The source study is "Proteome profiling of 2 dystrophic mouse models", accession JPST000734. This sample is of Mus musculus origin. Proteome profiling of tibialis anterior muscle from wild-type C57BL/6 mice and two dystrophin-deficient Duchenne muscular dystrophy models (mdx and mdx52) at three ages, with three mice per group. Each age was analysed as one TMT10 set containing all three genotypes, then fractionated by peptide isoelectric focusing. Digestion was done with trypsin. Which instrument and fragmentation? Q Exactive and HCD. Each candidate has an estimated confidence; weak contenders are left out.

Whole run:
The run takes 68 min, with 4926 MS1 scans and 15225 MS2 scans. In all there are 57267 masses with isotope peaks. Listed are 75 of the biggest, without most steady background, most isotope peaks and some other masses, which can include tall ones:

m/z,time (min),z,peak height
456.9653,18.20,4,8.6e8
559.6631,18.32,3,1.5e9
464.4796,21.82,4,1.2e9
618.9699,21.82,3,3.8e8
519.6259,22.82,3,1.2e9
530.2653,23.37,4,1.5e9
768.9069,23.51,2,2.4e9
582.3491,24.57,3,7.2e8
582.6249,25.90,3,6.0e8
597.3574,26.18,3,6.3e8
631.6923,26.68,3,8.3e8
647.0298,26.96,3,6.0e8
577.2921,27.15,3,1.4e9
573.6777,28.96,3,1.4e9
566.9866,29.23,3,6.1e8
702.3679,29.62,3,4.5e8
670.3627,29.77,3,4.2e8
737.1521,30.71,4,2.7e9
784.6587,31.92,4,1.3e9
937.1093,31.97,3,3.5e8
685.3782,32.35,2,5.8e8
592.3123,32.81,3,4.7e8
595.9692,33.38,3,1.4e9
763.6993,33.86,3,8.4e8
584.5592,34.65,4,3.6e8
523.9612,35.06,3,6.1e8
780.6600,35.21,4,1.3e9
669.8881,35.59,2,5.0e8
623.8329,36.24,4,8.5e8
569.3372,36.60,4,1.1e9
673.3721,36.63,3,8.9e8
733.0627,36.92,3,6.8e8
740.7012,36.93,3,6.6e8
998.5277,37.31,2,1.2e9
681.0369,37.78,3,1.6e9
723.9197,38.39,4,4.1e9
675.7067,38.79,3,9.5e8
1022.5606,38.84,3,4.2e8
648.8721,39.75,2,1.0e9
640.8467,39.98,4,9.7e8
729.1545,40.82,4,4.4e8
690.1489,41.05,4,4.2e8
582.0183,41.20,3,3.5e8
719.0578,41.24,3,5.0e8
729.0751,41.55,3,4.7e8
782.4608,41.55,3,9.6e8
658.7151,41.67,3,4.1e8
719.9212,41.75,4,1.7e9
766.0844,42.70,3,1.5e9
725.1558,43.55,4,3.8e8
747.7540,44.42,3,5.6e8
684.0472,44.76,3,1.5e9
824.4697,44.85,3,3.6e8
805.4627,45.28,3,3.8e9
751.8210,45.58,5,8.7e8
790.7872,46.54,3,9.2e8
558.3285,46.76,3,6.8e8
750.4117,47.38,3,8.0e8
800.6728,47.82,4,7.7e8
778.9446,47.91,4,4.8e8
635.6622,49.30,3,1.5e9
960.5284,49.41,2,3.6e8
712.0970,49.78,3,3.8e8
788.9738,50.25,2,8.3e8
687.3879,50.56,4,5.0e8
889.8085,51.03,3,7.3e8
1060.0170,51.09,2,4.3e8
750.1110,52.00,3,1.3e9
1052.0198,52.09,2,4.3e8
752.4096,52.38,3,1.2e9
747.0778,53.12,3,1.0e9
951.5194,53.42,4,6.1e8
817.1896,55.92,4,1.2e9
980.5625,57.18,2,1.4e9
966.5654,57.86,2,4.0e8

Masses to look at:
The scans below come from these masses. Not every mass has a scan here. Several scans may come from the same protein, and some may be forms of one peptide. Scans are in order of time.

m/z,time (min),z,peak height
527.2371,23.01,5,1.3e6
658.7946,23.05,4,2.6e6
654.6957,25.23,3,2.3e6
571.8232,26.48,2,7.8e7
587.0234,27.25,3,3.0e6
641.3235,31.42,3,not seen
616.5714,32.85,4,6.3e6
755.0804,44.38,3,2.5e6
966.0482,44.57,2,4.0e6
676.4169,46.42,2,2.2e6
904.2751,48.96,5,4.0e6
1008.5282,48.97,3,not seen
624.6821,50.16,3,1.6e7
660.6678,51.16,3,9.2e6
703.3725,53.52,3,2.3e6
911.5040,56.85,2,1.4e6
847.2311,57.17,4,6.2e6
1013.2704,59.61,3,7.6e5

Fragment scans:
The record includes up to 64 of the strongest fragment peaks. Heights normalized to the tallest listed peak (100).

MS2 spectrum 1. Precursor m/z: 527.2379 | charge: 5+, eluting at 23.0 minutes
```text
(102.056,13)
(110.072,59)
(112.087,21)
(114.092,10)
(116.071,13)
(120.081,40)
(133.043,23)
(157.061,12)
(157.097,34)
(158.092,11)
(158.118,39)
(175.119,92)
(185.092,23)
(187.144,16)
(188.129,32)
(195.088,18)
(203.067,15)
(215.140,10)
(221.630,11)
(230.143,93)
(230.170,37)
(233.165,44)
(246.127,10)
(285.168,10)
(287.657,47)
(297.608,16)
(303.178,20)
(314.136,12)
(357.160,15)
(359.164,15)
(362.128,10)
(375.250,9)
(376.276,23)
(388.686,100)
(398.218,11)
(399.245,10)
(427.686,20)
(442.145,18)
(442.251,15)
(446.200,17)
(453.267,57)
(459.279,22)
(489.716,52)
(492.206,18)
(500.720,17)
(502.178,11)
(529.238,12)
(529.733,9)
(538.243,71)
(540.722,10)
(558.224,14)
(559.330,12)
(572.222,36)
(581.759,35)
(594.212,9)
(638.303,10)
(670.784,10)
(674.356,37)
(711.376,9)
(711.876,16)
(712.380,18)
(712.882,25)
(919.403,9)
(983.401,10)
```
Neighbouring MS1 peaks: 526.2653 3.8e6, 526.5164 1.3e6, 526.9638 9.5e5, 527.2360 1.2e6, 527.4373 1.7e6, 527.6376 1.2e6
Peak annotations: 102.056 = E immonium | 110.072 = H immonium | 112.087 = R-17 immonium | 120.081 = F immonium | 133.043 = C(cam) immonium | 157.097 = SP-28 internal | 158.092 = y1-17 | 175.119 = y1 | 185.092 = SP internal | 187.144 = LT-28 internal | 195.088 = HG internal | 203.067 = SD internal | 215.140 = LT internal | 221.630 = y3-17^2 | 230.143 = y3^2 | 233.165 = a2 | 285.168 = QR internal | 287.657 = y4^2 | 359.164 = y9^3 | 388.686 = y6^2 | 398.218 = b3 | 427.686 = b7^2 | 442.251 = y3-17 | 446.200 = y7^2 | 459.279 = y3 | 489.716 = y8^2 | 492.206 = b8^2 | 502.178 = PSDSD internal | 529.238 = y9-18^2 | 529.733 = y9-17^2 | 538.243 = y9^2 | 572.222 = b9^2 | 581.759 = y10^2 | 638.303 = y11^2 | 919.403 = b8-64 | 983.401 = b8
Putative peptide: LFHGHM[+15.9949]DEC[+57.0215]LTISPSDSDDQRR
Assignment confidence: probable, 90%
Runners-up: LFHGH[+15.9949]MDEC[+57.0215]LTISPSDSDDQRR [unlikely, 5%]
Localization is not certain.
Source protein: Ryanodine receptor 1 (Ryr1, E9PZQ0)

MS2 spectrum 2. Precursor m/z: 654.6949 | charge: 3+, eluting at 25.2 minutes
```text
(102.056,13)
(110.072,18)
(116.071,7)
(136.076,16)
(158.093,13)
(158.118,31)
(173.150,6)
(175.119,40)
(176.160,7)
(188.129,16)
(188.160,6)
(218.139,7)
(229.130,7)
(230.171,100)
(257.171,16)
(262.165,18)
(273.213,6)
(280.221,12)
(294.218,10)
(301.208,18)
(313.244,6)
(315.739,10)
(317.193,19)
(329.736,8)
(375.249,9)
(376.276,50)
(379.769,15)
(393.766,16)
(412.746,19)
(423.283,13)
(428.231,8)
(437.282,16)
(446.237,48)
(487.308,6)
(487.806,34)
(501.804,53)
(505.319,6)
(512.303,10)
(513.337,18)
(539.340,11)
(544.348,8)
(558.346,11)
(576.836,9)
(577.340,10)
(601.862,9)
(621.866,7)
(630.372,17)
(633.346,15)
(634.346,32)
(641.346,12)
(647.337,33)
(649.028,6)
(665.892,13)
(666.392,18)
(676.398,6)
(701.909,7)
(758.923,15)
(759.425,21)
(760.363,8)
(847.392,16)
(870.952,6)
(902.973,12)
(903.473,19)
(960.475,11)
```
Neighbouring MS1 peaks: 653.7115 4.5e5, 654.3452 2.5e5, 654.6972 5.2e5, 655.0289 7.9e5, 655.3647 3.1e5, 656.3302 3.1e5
Peak annotations: 102.056 = E immonium | 158.093 = y1-17 | 175.119 = y1 | 229.130 = y2-17 | 230.171 = whole tag | 294.218 = b1^2 | 317.193 = y3 | 329.736 = b2^2 | 393.766 = b3^2 | 437.282 = b4^2 | 446.237 = y4 | 501.804 = b5^2 | 558.346 = b6^2 | 601.862 = b7^2 | 621.866 = b8-17^2 | 630.372 = b8^2 | 665.892 = b9^2 | 666.392 = b9^2 isotope | 758.923 = b11^2 | 759.425 = b11^2 isotope | 760.363 = y8 | 847.392 = y9 | 960.475 = y10
Putative peptide: [+229.1629]-K[+229.1629]AQSELSGAADEAAR
Assignment confidence: confident, 99%
Source protein: ATP synthase F(1) complex subunit delta, mitochondrial (Atp5f1d, Q9D3D9)

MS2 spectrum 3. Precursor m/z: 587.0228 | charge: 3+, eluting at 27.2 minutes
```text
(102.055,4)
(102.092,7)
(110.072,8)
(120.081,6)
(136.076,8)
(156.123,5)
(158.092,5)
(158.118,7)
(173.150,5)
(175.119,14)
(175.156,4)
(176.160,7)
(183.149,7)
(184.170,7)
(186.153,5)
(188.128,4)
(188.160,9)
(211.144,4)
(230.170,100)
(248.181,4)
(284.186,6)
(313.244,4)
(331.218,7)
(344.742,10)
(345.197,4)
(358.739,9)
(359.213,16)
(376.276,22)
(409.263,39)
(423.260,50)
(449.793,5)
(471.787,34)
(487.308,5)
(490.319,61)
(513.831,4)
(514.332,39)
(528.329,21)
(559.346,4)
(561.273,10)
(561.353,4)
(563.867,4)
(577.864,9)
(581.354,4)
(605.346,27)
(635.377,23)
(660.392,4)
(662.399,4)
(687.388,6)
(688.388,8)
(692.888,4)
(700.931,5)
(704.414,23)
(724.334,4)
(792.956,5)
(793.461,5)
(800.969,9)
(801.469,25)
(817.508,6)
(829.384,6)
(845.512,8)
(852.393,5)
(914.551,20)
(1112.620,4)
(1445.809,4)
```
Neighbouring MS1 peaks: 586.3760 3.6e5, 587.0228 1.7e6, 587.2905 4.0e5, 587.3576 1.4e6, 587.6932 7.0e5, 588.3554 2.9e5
Peak annotations: 102.055 = E immonium | 183.149 = PI-28 internal | 211.144 = PI internal | 230.170 = whole tag | 331.218 = a1 | 358.739 = b2^2 | 359.213 = b1 | 376.276 = y1 | 423.260 = b3^2 | 471.787 = b4^2 | 487.308 = K[+229.1629]E internal | 490.319 = y2 | 528.329 = b5^2 | 577.864 = b6^2 | 581.354 = precursor-17^3 | 605.346 = y3 | 635.377 = b7^2 | 687.388 = y4-17 | 700.931 = y8^2 | 704.414 = y4 | 845.512 = b3 | 914.551 = y6
Putative peptide: [+229.1629]-EK[+229.1629]EPIVDNK[+229.1629]
Assignment confidence: confident, 99%
Source protein: Spectrin alpha chain, erythrocytic 1 (Spta1, P08032)

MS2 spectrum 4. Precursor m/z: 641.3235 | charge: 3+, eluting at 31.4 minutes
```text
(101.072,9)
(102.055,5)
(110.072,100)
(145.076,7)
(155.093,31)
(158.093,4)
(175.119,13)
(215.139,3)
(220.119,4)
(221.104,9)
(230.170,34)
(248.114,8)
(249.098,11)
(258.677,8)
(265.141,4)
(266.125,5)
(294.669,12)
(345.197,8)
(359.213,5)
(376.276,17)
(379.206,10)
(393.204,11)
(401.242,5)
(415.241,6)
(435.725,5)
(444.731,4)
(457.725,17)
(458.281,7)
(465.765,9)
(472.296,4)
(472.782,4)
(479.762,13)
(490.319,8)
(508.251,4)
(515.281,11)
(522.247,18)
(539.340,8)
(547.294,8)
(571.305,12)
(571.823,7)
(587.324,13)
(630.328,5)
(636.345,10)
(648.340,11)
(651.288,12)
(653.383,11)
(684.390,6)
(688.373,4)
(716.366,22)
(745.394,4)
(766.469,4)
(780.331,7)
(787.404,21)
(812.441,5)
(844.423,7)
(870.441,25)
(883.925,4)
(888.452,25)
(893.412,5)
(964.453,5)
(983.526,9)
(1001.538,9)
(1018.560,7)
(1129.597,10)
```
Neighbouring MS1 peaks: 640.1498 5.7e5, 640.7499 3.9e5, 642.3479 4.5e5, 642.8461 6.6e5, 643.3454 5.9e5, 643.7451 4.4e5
Peak annotations: 101.072 = Q immonium | 102.055 = E immonium | 158.093 = y1-17 | 175.119 = y1 | 230.170 = whole tag | 294.669 = b3^2 | 415.241 = b5^2 | 479.762 = b6^2 | 515.281 = b7^2 | 571.305 = b3-17 | 571.823 = b8^2 | 636.345 = b9^2 | 651.288 = y5 | 684.390 = b4-17 | 780.331 = y6 | 812.441 = b5-17 | 893.412 = y7 | 964.453 = y8
Putative peptide: [+229.1629]-SRDIQEALESC[+57.0215]QTR
Assignment confidence: confident, 99%
Source protein: Transmembrane and coiled-coil domain protein 3 (Tmcc3, Q8R310)

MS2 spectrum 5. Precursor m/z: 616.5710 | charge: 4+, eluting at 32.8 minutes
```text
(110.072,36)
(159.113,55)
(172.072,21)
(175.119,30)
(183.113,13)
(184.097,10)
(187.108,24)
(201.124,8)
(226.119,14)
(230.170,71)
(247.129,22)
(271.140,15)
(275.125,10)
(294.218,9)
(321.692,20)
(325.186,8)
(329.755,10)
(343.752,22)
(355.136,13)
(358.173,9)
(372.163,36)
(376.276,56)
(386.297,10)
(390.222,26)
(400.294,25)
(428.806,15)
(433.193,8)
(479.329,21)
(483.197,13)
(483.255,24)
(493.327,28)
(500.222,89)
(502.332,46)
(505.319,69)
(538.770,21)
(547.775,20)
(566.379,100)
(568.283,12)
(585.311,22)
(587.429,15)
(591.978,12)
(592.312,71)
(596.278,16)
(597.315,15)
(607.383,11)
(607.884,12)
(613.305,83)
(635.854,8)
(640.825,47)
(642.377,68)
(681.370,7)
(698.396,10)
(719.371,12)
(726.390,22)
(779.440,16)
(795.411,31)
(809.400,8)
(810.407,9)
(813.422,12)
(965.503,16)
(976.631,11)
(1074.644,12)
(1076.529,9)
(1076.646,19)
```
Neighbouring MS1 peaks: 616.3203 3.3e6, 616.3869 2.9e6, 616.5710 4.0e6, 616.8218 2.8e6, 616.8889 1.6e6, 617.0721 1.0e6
Peak annotations: no ion series assigned
Putative peptide: no peptide assigned

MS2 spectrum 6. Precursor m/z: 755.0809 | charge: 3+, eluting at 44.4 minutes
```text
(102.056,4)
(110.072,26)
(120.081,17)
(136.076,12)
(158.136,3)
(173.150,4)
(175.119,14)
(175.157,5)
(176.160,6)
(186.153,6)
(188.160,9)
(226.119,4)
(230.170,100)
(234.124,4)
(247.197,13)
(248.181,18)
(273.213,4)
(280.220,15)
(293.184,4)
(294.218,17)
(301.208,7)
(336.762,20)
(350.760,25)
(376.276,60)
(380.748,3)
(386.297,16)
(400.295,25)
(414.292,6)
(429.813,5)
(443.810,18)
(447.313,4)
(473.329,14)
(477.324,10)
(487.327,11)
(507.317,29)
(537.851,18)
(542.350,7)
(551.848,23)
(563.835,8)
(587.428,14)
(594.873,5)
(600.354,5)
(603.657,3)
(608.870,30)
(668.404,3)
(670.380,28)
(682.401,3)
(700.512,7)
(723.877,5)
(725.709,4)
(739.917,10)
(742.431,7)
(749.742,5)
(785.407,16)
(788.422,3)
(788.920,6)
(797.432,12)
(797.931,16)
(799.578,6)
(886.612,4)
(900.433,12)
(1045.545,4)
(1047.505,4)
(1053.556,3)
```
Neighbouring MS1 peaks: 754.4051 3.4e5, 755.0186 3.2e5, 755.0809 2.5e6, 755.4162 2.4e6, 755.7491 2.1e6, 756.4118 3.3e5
Peak annotations: 102.056 = E immonium | 120.081 = F immonium | 136.076 = Y immonium | 230.170 = whole tag | 294.218 = b1^2 | 350.760 = b2^2 | 376.276 = y1 | 400.295 = b3^2 | 443.810 = b4^2 | 487.327 = b5^2 | 507.317 = y2 | 551.848 = b6^2 | 587.428 = b1 | 600.354 = b7-17^2 | 608.870 = b7^2 | 670.380 = y3 | 682.401 = b8^2 | 700.512 = b2 | 739.917 = b9^2 | 785.407 = y4 | 788.422 = b10-18^2 | 788.920 = b10-17^2 | 797.432 = b10^2 | 797.931 = b10^2 isotope | 799.578 = b3 | 886.612 = b4 | 900.433 = y5 | 1047.505 = y6
Putative peptide: [+229.1629]-K[+229.1629]LVSSENFDDYMK[+229.1629]
Assignment confidence: confident, 99%
Source protein: Fatty acid-binding protein, adipocyte (Fabp4, P04117)

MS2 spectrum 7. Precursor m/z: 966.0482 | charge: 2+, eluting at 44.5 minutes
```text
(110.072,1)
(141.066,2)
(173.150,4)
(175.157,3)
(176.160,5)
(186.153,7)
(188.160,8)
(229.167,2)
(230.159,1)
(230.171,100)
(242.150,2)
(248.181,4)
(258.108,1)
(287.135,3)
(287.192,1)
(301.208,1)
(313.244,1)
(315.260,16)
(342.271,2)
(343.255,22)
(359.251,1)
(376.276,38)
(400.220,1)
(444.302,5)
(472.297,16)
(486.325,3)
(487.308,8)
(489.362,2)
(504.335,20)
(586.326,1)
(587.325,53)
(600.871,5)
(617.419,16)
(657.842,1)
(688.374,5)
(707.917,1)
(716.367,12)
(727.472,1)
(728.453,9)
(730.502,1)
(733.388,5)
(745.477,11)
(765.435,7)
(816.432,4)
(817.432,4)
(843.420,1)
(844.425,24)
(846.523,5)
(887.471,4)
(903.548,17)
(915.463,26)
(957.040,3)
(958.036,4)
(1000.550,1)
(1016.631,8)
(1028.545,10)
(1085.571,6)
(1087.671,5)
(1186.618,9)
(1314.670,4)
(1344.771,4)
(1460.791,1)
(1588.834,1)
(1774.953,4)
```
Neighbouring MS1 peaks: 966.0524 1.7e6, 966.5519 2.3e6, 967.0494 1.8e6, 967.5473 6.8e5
Peak annotations: 230.171 = whole tag | 242.150 = QL internal | 258.108 = EQ internal | 287.135 = GTQ internal | 315.260 = a1 | 343.255 = b1 | 359.251 = y1-17 | 376.276 = y1 | 400.220 = IGTQ internal | 444.302 = a2 | 472.297 = b2 | 486.325 = y2-18 | 487.308 = y2-17 | 504.335 = y2 | 587.325 = b3 | 617.419 = y3 | 688.374 = a4 | 716.367 = b4 | 727.472 = y4-18 | 728.453 = y4-17 | 745.477 = y4 | 816.432 = a5 | 817.432 = a5 isotope | 844.425 = b5 | 846.523 = y5 | 887.471 = a6 | 903.548 = y6 | 915.463 = b6 | 957.040 = precursor-18^2 | 1000.550 = a7 | 1016.631 = y7 | 1028.545 = b7 | 1085.571 = b8 | 1087.671 = y8 | 1186.618 = b9 | 1314.670 = b10 | 1344.771 = y10 | 1588.834 = y12
Putative peptide: [+229.1629]-IEDEQAIGTQLQK[+229.1629]
Assignment confidence: likely, 75%

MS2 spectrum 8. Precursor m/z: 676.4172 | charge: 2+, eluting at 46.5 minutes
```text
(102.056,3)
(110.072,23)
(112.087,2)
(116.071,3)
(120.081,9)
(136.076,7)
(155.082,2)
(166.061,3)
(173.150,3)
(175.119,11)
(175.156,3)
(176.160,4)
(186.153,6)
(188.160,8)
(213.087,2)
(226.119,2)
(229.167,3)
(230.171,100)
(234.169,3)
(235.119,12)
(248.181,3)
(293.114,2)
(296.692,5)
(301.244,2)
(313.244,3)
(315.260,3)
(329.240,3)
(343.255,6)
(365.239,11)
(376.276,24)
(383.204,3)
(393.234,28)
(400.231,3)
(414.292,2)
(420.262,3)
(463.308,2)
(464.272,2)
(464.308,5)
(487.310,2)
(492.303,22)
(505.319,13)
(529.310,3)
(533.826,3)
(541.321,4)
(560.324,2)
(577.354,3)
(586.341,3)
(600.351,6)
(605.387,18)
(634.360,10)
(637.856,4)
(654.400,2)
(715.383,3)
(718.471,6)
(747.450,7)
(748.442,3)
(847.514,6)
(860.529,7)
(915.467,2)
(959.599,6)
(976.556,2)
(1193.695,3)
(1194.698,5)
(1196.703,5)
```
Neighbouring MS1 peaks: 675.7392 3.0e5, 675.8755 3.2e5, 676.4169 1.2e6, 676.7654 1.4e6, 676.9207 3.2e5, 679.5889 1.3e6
Peak annotations: 102.056 = E immonium | 136.076 = Y immonium | 230.171 = whole tag | 365.239 = a1 | 376.276 = y1 | 393.234 = b1 | 464.308 = a2 | 487.310 = y2-18 | 492.303 = b2 | 505.319 = y2 | 605.387 = b3 | 634.360 = y3 | 718.471 = b4 | 747.450 = y4 | 847.514 = b5 | 860.529 = y5 | 959.599 = y6 | 976.556 = b6
Putative peptide: [+229.1629]-YVLLEEK[+229.1629]
Assignment confidence: confident, 99%
Source protein: Alpha-2-macroglobulin receptor-associated protein (Lrpap1, P55302)

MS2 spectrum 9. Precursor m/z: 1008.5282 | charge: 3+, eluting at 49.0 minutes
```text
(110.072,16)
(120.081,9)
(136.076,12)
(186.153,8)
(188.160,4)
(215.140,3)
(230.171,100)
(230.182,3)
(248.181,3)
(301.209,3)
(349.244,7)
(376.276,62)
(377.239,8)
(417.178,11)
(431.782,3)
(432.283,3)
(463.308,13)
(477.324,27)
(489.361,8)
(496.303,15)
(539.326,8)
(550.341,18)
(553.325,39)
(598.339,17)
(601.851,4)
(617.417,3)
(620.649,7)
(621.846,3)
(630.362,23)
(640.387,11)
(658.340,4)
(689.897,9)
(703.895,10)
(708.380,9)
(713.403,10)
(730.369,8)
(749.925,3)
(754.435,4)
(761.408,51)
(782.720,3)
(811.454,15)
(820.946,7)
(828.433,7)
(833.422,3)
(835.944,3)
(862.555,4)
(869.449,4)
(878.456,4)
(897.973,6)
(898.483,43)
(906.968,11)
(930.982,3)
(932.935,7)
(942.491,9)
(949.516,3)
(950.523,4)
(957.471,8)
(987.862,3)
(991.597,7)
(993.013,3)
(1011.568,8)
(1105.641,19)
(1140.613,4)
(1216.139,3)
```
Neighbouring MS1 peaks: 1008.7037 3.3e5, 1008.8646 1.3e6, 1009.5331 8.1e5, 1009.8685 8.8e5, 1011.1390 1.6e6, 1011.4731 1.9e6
Peak annotations: 120.081 = F immonium | 136.076 = Y immonium | 230.171 = whole tag | 349.244 = a1 | 376.276 = y1 | 377.239 = b1 | 417.178 = PGFD internal | 431.782 = b3^2 | 432.283 = b3^2 isotope | 477.324 = y2 | 496.303 = b4^2 | 553.325 = b5^2 | 601.851 = b6^2 | 621.846 = b7-17^2 | 630.362 = b7^2 | 640.387 = y3 | 703.895 = b8^2 | 754.435 = y4 | 761.408 = b9^2 | 811.454 = y5 | 862.555 = b3 | 869.449 = b11-18^2 | 878.456 = b11^2 | 897.973 = b12-18^2 | 898.483 = y6 | 906.968 = b12^2 | 942.491 = b13^2 | 991.597 = b4 | 1011.568 = y7 | 1105.641 = b5 | 1140.613 = y8
Putative peptide: [+229.1629]-FQK[+229.1629]ENPGFDFSGAEISGNYTK[+229.1629]
Assignment confidence: confident, 99%
Source protein: NudC domain-containing protein 2 (Nudcd2, Q9CQ48)

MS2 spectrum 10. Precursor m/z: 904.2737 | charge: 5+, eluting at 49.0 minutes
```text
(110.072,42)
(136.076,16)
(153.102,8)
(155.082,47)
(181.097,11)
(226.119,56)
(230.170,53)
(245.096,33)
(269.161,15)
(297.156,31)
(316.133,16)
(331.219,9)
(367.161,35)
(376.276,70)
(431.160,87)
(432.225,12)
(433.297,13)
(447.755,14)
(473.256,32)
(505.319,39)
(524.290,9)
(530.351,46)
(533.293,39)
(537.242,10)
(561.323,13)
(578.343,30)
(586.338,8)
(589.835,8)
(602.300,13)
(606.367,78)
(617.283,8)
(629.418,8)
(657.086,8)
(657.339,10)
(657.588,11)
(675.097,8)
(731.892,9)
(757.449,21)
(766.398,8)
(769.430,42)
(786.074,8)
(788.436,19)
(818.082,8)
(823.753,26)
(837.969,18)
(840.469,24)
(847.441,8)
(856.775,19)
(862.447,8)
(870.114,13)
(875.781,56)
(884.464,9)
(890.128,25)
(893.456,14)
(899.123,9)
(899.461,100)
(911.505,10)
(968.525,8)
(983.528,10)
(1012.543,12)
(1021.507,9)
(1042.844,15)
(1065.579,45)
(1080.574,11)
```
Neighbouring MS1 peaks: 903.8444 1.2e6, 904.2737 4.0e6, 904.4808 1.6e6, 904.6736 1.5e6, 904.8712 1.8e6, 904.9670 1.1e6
Peak annotations: 110.072 = H immonium | 136.076 = Y immonium | 155.082 = PG internal | 226.119 = GAP internal | 230.170 = whole tag | 245.096 = PM[+15.9949] internal | 297.156 = PGAA internal | 316.133 = APM[+15.9949] internal | 376.276 = y1 | 431.160 = PM[+15.9949]AD internal | 473.256 = b2 | 505.319 = y2 | 524.290 = y8-18^2 | 533.293 = y8^2 | 578.343 = b6^2 | 586.338 = b3 | 589.835 = y9^2 | 606.367 = y3 | 731.892 = b8^2 | 766.398 = b15^3 | 769.430 = y4 | 788.436 = b9^2 | 823.753 = b17^3 | 837.969 = b10^2 | 840.469 = y5 | 856.775 = b18^3 | 875.781 = b19^3 | 899.461 = b20^3 | 911.505 = y6 | 968.525 = y7 | 983.528 = b12^2 | 1042.844 = b24^3 | 1065.579 = y8 | 1080.574 = b14^2
Putative peptide: [+229.1629]-QDLPK[+229.1629]DC[+57.0215]FIVYQGHHGDVGAPM[+15.9949]ADVILPGAAYTEK[+229.1629] via the M+1 peak
Assignment confidence: likely, 80%
Runners-up: [+229.1629]-QDLPK[+229.1629]DC[+57.0215]FIVYQGHHGDVGAP[+15.9949]MADVILPGAAYTEK[+229.1629] via the M+1 peak [unlikely, 10%]; [+229.1629]-QDLPK[+229.1629]DC[+57.0215]FIVYQGHH[+15.9949]GDVGAPMADVILPGAAYTEK[+229.1629] via the M+1 peak [unlikely, 5%]
Localization is not certain.
Source protein: NADH-ubiquinone oxidoreductase 75 kDa subunit, mitochondrial (Ndufs1, Q91VD9)

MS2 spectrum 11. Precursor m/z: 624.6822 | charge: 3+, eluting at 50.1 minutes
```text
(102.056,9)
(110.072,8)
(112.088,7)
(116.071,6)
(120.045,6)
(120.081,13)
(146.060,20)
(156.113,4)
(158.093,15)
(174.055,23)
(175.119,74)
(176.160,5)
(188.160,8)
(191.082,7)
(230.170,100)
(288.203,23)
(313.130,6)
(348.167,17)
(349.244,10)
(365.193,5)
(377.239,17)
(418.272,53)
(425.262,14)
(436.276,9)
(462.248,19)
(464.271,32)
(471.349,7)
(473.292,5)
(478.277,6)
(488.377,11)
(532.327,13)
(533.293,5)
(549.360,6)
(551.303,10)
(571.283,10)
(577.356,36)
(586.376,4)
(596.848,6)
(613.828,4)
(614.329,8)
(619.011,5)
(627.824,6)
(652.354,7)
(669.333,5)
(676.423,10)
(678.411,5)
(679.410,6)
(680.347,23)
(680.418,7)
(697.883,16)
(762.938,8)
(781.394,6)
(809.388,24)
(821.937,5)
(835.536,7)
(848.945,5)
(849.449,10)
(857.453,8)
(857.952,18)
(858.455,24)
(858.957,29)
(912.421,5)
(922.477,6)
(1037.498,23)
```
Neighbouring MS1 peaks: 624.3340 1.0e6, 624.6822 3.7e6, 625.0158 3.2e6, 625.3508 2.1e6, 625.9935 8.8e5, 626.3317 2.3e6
Peak annotations: 102.056 = E immonium | 112.088 = R-17 immonium | 120.081 = F immonium | 158.093 = y1-17 | 175.119 = y1 | 230.170 = whole tag | 348.167 = y2-17 | 349.244 = a1 | 365.193 = y2 | 377.239 = b1 | 418.272 = y4^2 | 436.276 = a2 | 464.271 = b2 | 471.349 = K[+229.1629]L internal | 473.292 = DK[+229.1629] internal | 478.277 = y3 | 532.327 = y6^2 | 533.293 = b3-18 | 551.303 = b3 | 586.376 = LDK[+229.1629] internal | 596.848 = y7^2 | 619.011 = precursor-17^3 | 652.354 = a4 | 680.347 = b4 | 697.883 = b8^2 | 781.394 = a5 | 809.388 = b5 | 835.536 = y4 | 922.477 = b6 | 1037.498 = b7
Putative peptide: [+229.1629]-FSSEELDK[+229.1629]LW[+3.9949]R
Assignment confidence: probable, 90%
Source protein: Alpha-2-macroglobulin receptor-associated protein (Lrpap1, P55302)

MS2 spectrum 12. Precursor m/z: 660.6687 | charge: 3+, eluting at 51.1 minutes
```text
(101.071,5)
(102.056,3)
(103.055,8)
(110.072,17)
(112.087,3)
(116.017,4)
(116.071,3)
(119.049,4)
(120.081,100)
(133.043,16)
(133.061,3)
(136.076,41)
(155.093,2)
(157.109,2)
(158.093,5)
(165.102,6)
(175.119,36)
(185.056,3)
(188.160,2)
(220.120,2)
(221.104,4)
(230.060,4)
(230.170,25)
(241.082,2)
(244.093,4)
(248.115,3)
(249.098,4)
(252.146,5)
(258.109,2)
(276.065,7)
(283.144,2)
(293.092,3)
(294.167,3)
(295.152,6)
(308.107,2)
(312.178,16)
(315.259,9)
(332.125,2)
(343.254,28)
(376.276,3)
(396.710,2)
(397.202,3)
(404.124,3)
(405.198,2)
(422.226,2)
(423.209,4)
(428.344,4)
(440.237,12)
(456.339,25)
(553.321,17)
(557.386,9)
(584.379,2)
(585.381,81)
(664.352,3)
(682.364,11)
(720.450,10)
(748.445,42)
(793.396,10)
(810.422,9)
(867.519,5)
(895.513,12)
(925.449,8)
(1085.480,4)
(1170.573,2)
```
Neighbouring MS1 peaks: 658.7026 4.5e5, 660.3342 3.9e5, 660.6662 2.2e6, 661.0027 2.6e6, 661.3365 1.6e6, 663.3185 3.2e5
Peak annotations: 101.071 = Q immonium | 102.056 = E immonium | 110.072 = H immonium | 112.087 = R-17 immonium | 120.081 = F immonium | 133.043 = C(cam) immonium | 136.076 = Y immonium | 157.109 = y1-18 | 158.093 = y1-17 | 175.119 = y1 | 230.170 = whole tag | 244.093 = DQ internal | 258.109 = QE internal | 276.065 = C[+57.0215]D internal | 294.167 = y2-18 | 295.152 = y2-17 | 308.107 = FC[+57.0215] internal | 312.178 = y2 | 315.259 = a1 | 343.254 = b1 | 396.710 = y6-18^2 | 397.202 = y6-17^2 | 404.124 = C[+57.0215]DQ internal | 422.226 = y3-18 | 423.209 = y3-17 | 428.344 = a2 | 440.237 = y3 | 456.339 = b2 | 553.321 = y4 | 557.386 = a3 | 585.381 = b3 | 664.352 = y5-18 | 682.364 = y5 | 720.450 = a4 | 748.445 = b4 | 793.396 = y6-17 | 810.422 = y6 | 867.519 = a5 | 895.513 = b5 | 925.449 = y7 | 1085.480 = y8 | 1170.573 = b7
Putative peptide: [+229.1629]-LLEYFC[+57.0215]DQELQHR
Assignment confidence: confident, 99%
Source protein: Ryanodine receptor 1 (Ryr1, E9PZQ0)

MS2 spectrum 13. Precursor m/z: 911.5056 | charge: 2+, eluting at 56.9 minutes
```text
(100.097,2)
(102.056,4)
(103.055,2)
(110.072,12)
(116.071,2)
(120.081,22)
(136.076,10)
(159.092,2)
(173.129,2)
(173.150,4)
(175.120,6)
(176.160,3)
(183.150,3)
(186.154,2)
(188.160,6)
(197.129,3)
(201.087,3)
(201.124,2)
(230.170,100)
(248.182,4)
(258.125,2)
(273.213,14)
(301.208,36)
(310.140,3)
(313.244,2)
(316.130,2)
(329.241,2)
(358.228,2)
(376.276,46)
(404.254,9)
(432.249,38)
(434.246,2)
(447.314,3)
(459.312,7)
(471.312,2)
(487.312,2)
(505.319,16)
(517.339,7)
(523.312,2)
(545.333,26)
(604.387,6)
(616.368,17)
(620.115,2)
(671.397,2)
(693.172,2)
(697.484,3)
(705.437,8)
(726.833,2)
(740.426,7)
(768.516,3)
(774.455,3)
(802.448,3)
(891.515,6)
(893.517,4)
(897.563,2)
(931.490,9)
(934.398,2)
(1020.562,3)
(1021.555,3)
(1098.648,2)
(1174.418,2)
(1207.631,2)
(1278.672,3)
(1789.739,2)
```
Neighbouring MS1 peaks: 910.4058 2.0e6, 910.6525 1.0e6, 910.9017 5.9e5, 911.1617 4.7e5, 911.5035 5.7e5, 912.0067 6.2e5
Peak annotations: 102.056 = E immonium | 159.092 = W immonium | 173.129 = TV-28 internal | 201.124 = TV internal | 230.170 = whole tag | 258.125 = AW internal | 273.213 = a1 | 301.208 = b1 | 316.130 = WE internal | 376.276 = y1 | 404.254 = a2 | 432.249 = b2 | 487.312 = y2-18 | 505.319 = y2 | 517.339 = a3 | 545.333 = b3 | 604.387 = y3 | 616.368 = b4 | 705.437 = y4 | 774.455 = a5 | 802.448 = b5 | 891.515 = y5 | 931.490 = b6 | 1020.562 = y6
Putative peptide: [+229.1629]-AMIAWEWTVEK[+229.1629]
Assignment confidence: confident, 99%
Source protein: Ryanodine receptor 1 (Ryr1, E9PZQ0)

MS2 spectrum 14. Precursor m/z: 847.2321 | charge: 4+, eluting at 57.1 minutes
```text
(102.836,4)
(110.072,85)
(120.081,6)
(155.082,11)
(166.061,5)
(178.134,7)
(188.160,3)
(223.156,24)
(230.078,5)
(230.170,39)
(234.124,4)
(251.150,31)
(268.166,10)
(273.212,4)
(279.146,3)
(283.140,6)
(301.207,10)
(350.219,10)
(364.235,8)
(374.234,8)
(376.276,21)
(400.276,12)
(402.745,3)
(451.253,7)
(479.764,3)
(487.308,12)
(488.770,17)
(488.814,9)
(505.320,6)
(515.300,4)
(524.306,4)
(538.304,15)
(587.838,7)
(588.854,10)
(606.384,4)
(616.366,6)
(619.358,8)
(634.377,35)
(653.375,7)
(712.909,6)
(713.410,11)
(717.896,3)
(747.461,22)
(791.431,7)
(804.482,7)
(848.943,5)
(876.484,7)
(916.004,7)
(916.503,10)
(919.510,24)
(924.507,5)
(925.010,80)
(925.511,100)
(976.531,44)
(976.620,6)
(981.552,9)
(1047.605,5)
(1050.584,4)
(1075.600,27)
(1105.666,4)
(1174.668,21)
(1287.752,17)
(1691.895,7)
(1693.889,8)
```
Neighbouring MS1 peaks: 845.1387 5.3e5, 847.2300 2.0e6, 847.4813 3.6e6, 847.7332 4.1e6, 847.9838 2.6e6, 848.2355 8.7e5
Peak annotations: 110.072 = H immonium | 120.081 = F immonium | 155.082 = PG internal | 223.156 = IH-28 internal | 230.078 = GN[+0.9840]G internal | 230.170 = whole tag | 251.150 = IH internal | 268.166 = LPG internal | 273.212 = a1 | 301.207 = b1 | 350.219 = VIH internal | 364.235 = IHL internal | 376.276 = y1 | 400.276 = b2 | 487.308 = b3 | 488.814 = y4^2 | 505.320 = y2 | 588.854 = y6^2 | 606.384 = a4 | 616.366 = b4-18 | 619.358 = y3 | 634.377 = b4 | 653.375 = y7^2 | 712.909 = b12^2 | 713.410 = b12^2 isotope | 717.896 = y8^2 | 747.461 = b5 | 791.431 = y9^2 | 804.482 = b6 | 876.484 = y11^2 | 916.004 = y12-18^2 | 916.503 = y12-17^2 | 919.510 = b7 | 925.010 = y12^2 | 925.511 = y12^2 isotope | 976.531 = b8 | 976.620 = y4 | 981.552 = y13^2 | 1047.605 = a9 | 1075.600 = b9 | 1105.666 = y5 | 1174.668 = b10 | 1287.752 = b11
Putative peptide: [+229.1629]-AVSFIGN[+0.9840]GVVIHLPGLFEEAEK[+229.1629]NEK[+229.1629]
Assignment confidence: confident, 99%
Source protein: Adenylosuccinate synthetase isozyme 1 (Adss1, P28650)

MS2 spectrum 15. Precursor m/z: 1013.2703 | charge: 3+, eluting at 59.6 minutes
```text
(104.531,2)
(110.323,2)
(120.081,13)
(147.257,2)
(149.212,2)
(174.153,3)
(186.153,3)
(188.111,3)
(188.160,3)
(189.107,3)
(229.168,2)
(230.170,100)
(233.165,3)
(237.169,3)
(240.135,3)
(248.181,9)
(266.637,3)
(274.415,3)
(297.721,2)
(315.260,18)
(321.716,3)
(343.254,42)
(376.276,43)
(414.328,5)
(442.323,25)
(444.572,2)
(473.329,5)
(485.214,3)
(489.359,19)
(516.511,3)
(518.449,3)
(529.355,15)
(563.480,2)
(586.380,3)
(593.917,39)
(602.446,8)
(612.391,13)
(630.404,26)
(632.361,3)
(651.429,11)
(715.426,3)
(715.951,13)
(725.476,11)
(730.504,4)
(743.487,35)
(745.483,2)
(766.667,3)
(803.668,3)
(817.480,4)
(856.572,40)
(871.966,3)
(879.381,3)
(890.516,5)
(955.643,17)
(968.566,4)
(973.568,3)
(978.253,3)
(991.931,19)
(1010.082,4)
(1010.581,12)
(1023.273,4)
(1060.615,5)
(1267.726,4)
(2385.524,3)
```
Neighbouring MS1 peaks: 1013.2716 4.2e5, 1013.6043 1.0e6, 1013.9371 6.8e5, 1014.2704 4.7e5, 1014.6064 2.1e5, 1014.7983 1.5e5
Peak annotations: 120.081 = F immonium | 230.170 = whole tag | 315.260 = a1 | 343.254 = b1 | 376.276 = y1 | 414.328 = a2 | 442.323 = b2 | 489.359 = y2 | 529.355 = b3 | 593.917 = y6^2 | 602.446 = y3 | 612.391 = b4-18 | 630.404 = b4 | 651.429 = y7^2 | 715.951 = y8^2 | 725.476 = b5-18 | 730.504 = y4 | 743.487 = b5 | 856.572 = b6 | 890.516 = y11^2 | 955.643 = b7 | 968.566 = y13^2 | 991.931 = precursor-64^3
Putative peptide: [+229.1629]-LVSTLLVM[+15.9949]GVFSDEDVK[+229.1629]QILK[+229.1629]
Assignment confidence: confident, 99%
Source protein: Ryanodine receptor 1 (Ryr1, E9PZQ0)

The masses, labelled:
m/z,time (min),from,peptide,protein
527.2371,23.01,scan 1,LFHGHM[+15.9949]DEC[+57.0215]LTISPSDSDDQRR (site uncertain),Ryr1
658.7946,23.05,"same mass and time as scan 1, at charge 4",LFHGHM[+15.9949]DEC[+57.0215]LTISPSDSDDQRR (site uncertain),Ryr1
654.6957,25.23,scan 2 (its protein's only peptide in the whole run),[+229.1629]-K[+229.1629]AQSELSGAADEAAR,Atp5f1d (rests on one peptide)
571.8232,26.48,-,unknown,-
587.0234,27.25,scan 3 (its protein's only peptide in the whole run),[+229.1629]-EK[+229.1629]EPIVDNK[+229.1629],Spta1 (rests on one peptide)
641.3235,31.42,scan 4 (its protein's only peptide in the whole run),[+229.1629]-SRDIQEALESC[+57.0215]QTR,Tmcc3 (rests on one peptide)
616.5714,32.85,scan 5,unknown,-
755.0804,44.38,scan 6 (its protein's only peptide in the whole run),[+229.1629]-K[+229.1629]LVSSENFDDYMK[+229.1629],Fabp4 (rests on one peptide)
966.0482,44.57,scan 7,[+229.1629]-IEDEQAIGTQLQK[+229.1629] (uncertain),-
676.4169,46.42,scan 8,[+229.1629]-YVLLEEK[+229.1629],Lrpap1
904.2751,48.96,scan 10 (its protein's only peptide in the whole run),[+229.1629]-QDLPK[+229.1629]DC[+57.0215]FIVYQGHHGDVGAPM[+15.9949]ADVILPGAAYTEK[+229.1629] via the M+1 peak (site uncertain),Ndufs1 (rests on one peptide)
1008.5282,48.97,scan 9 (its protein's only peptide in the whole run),[+229.1629]-FQK[+229.1629]ENPGFDFSGAEISGNYTK[+229.1629],Nudcd2 (rests on one peptide)
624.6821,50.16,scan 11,[+229.1629]-FSSEELDK[+229.1629]LW[+3.9949]R,Lrpap1
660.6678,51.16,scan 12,[+229.1629]-LLEYFC[+57.0215]DQELQHR,Ryr1
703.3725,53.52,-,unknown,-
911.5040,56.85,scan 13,[+229.1629]-AMIAWEWTVEK[+229.1629],Ryr1
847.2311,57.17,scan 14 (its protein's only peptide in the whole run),[+229.1629]-AVSFIGN[+0.9840]GVVIHLPGLFEEAEK[+229.1629]NEK[+229.1629],Adss1 (rests on one peptide)
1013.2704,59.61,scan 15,[+229.1629]-LVSTLLVM[+15.9949]GVFSDEDVK[+229.1629]QILK[+229.1629],Ryr1

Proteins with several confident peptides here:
- Scans 1, 12, 13 and 15: 4 peptides of Ryanodine receptor 1 (Ryr1, E9PZQ0). These scans cover residues 223-244, 1846-1866, 1943-1955 and 2816-2826 of its 5035 residues.
- Scans 8 and 11: 2 peptides of Alpha-2-macroglobulin receptor-associated protein (Lrpap1, P55302). These scans cover residues 167-177 and 327-333 of its 360 residues.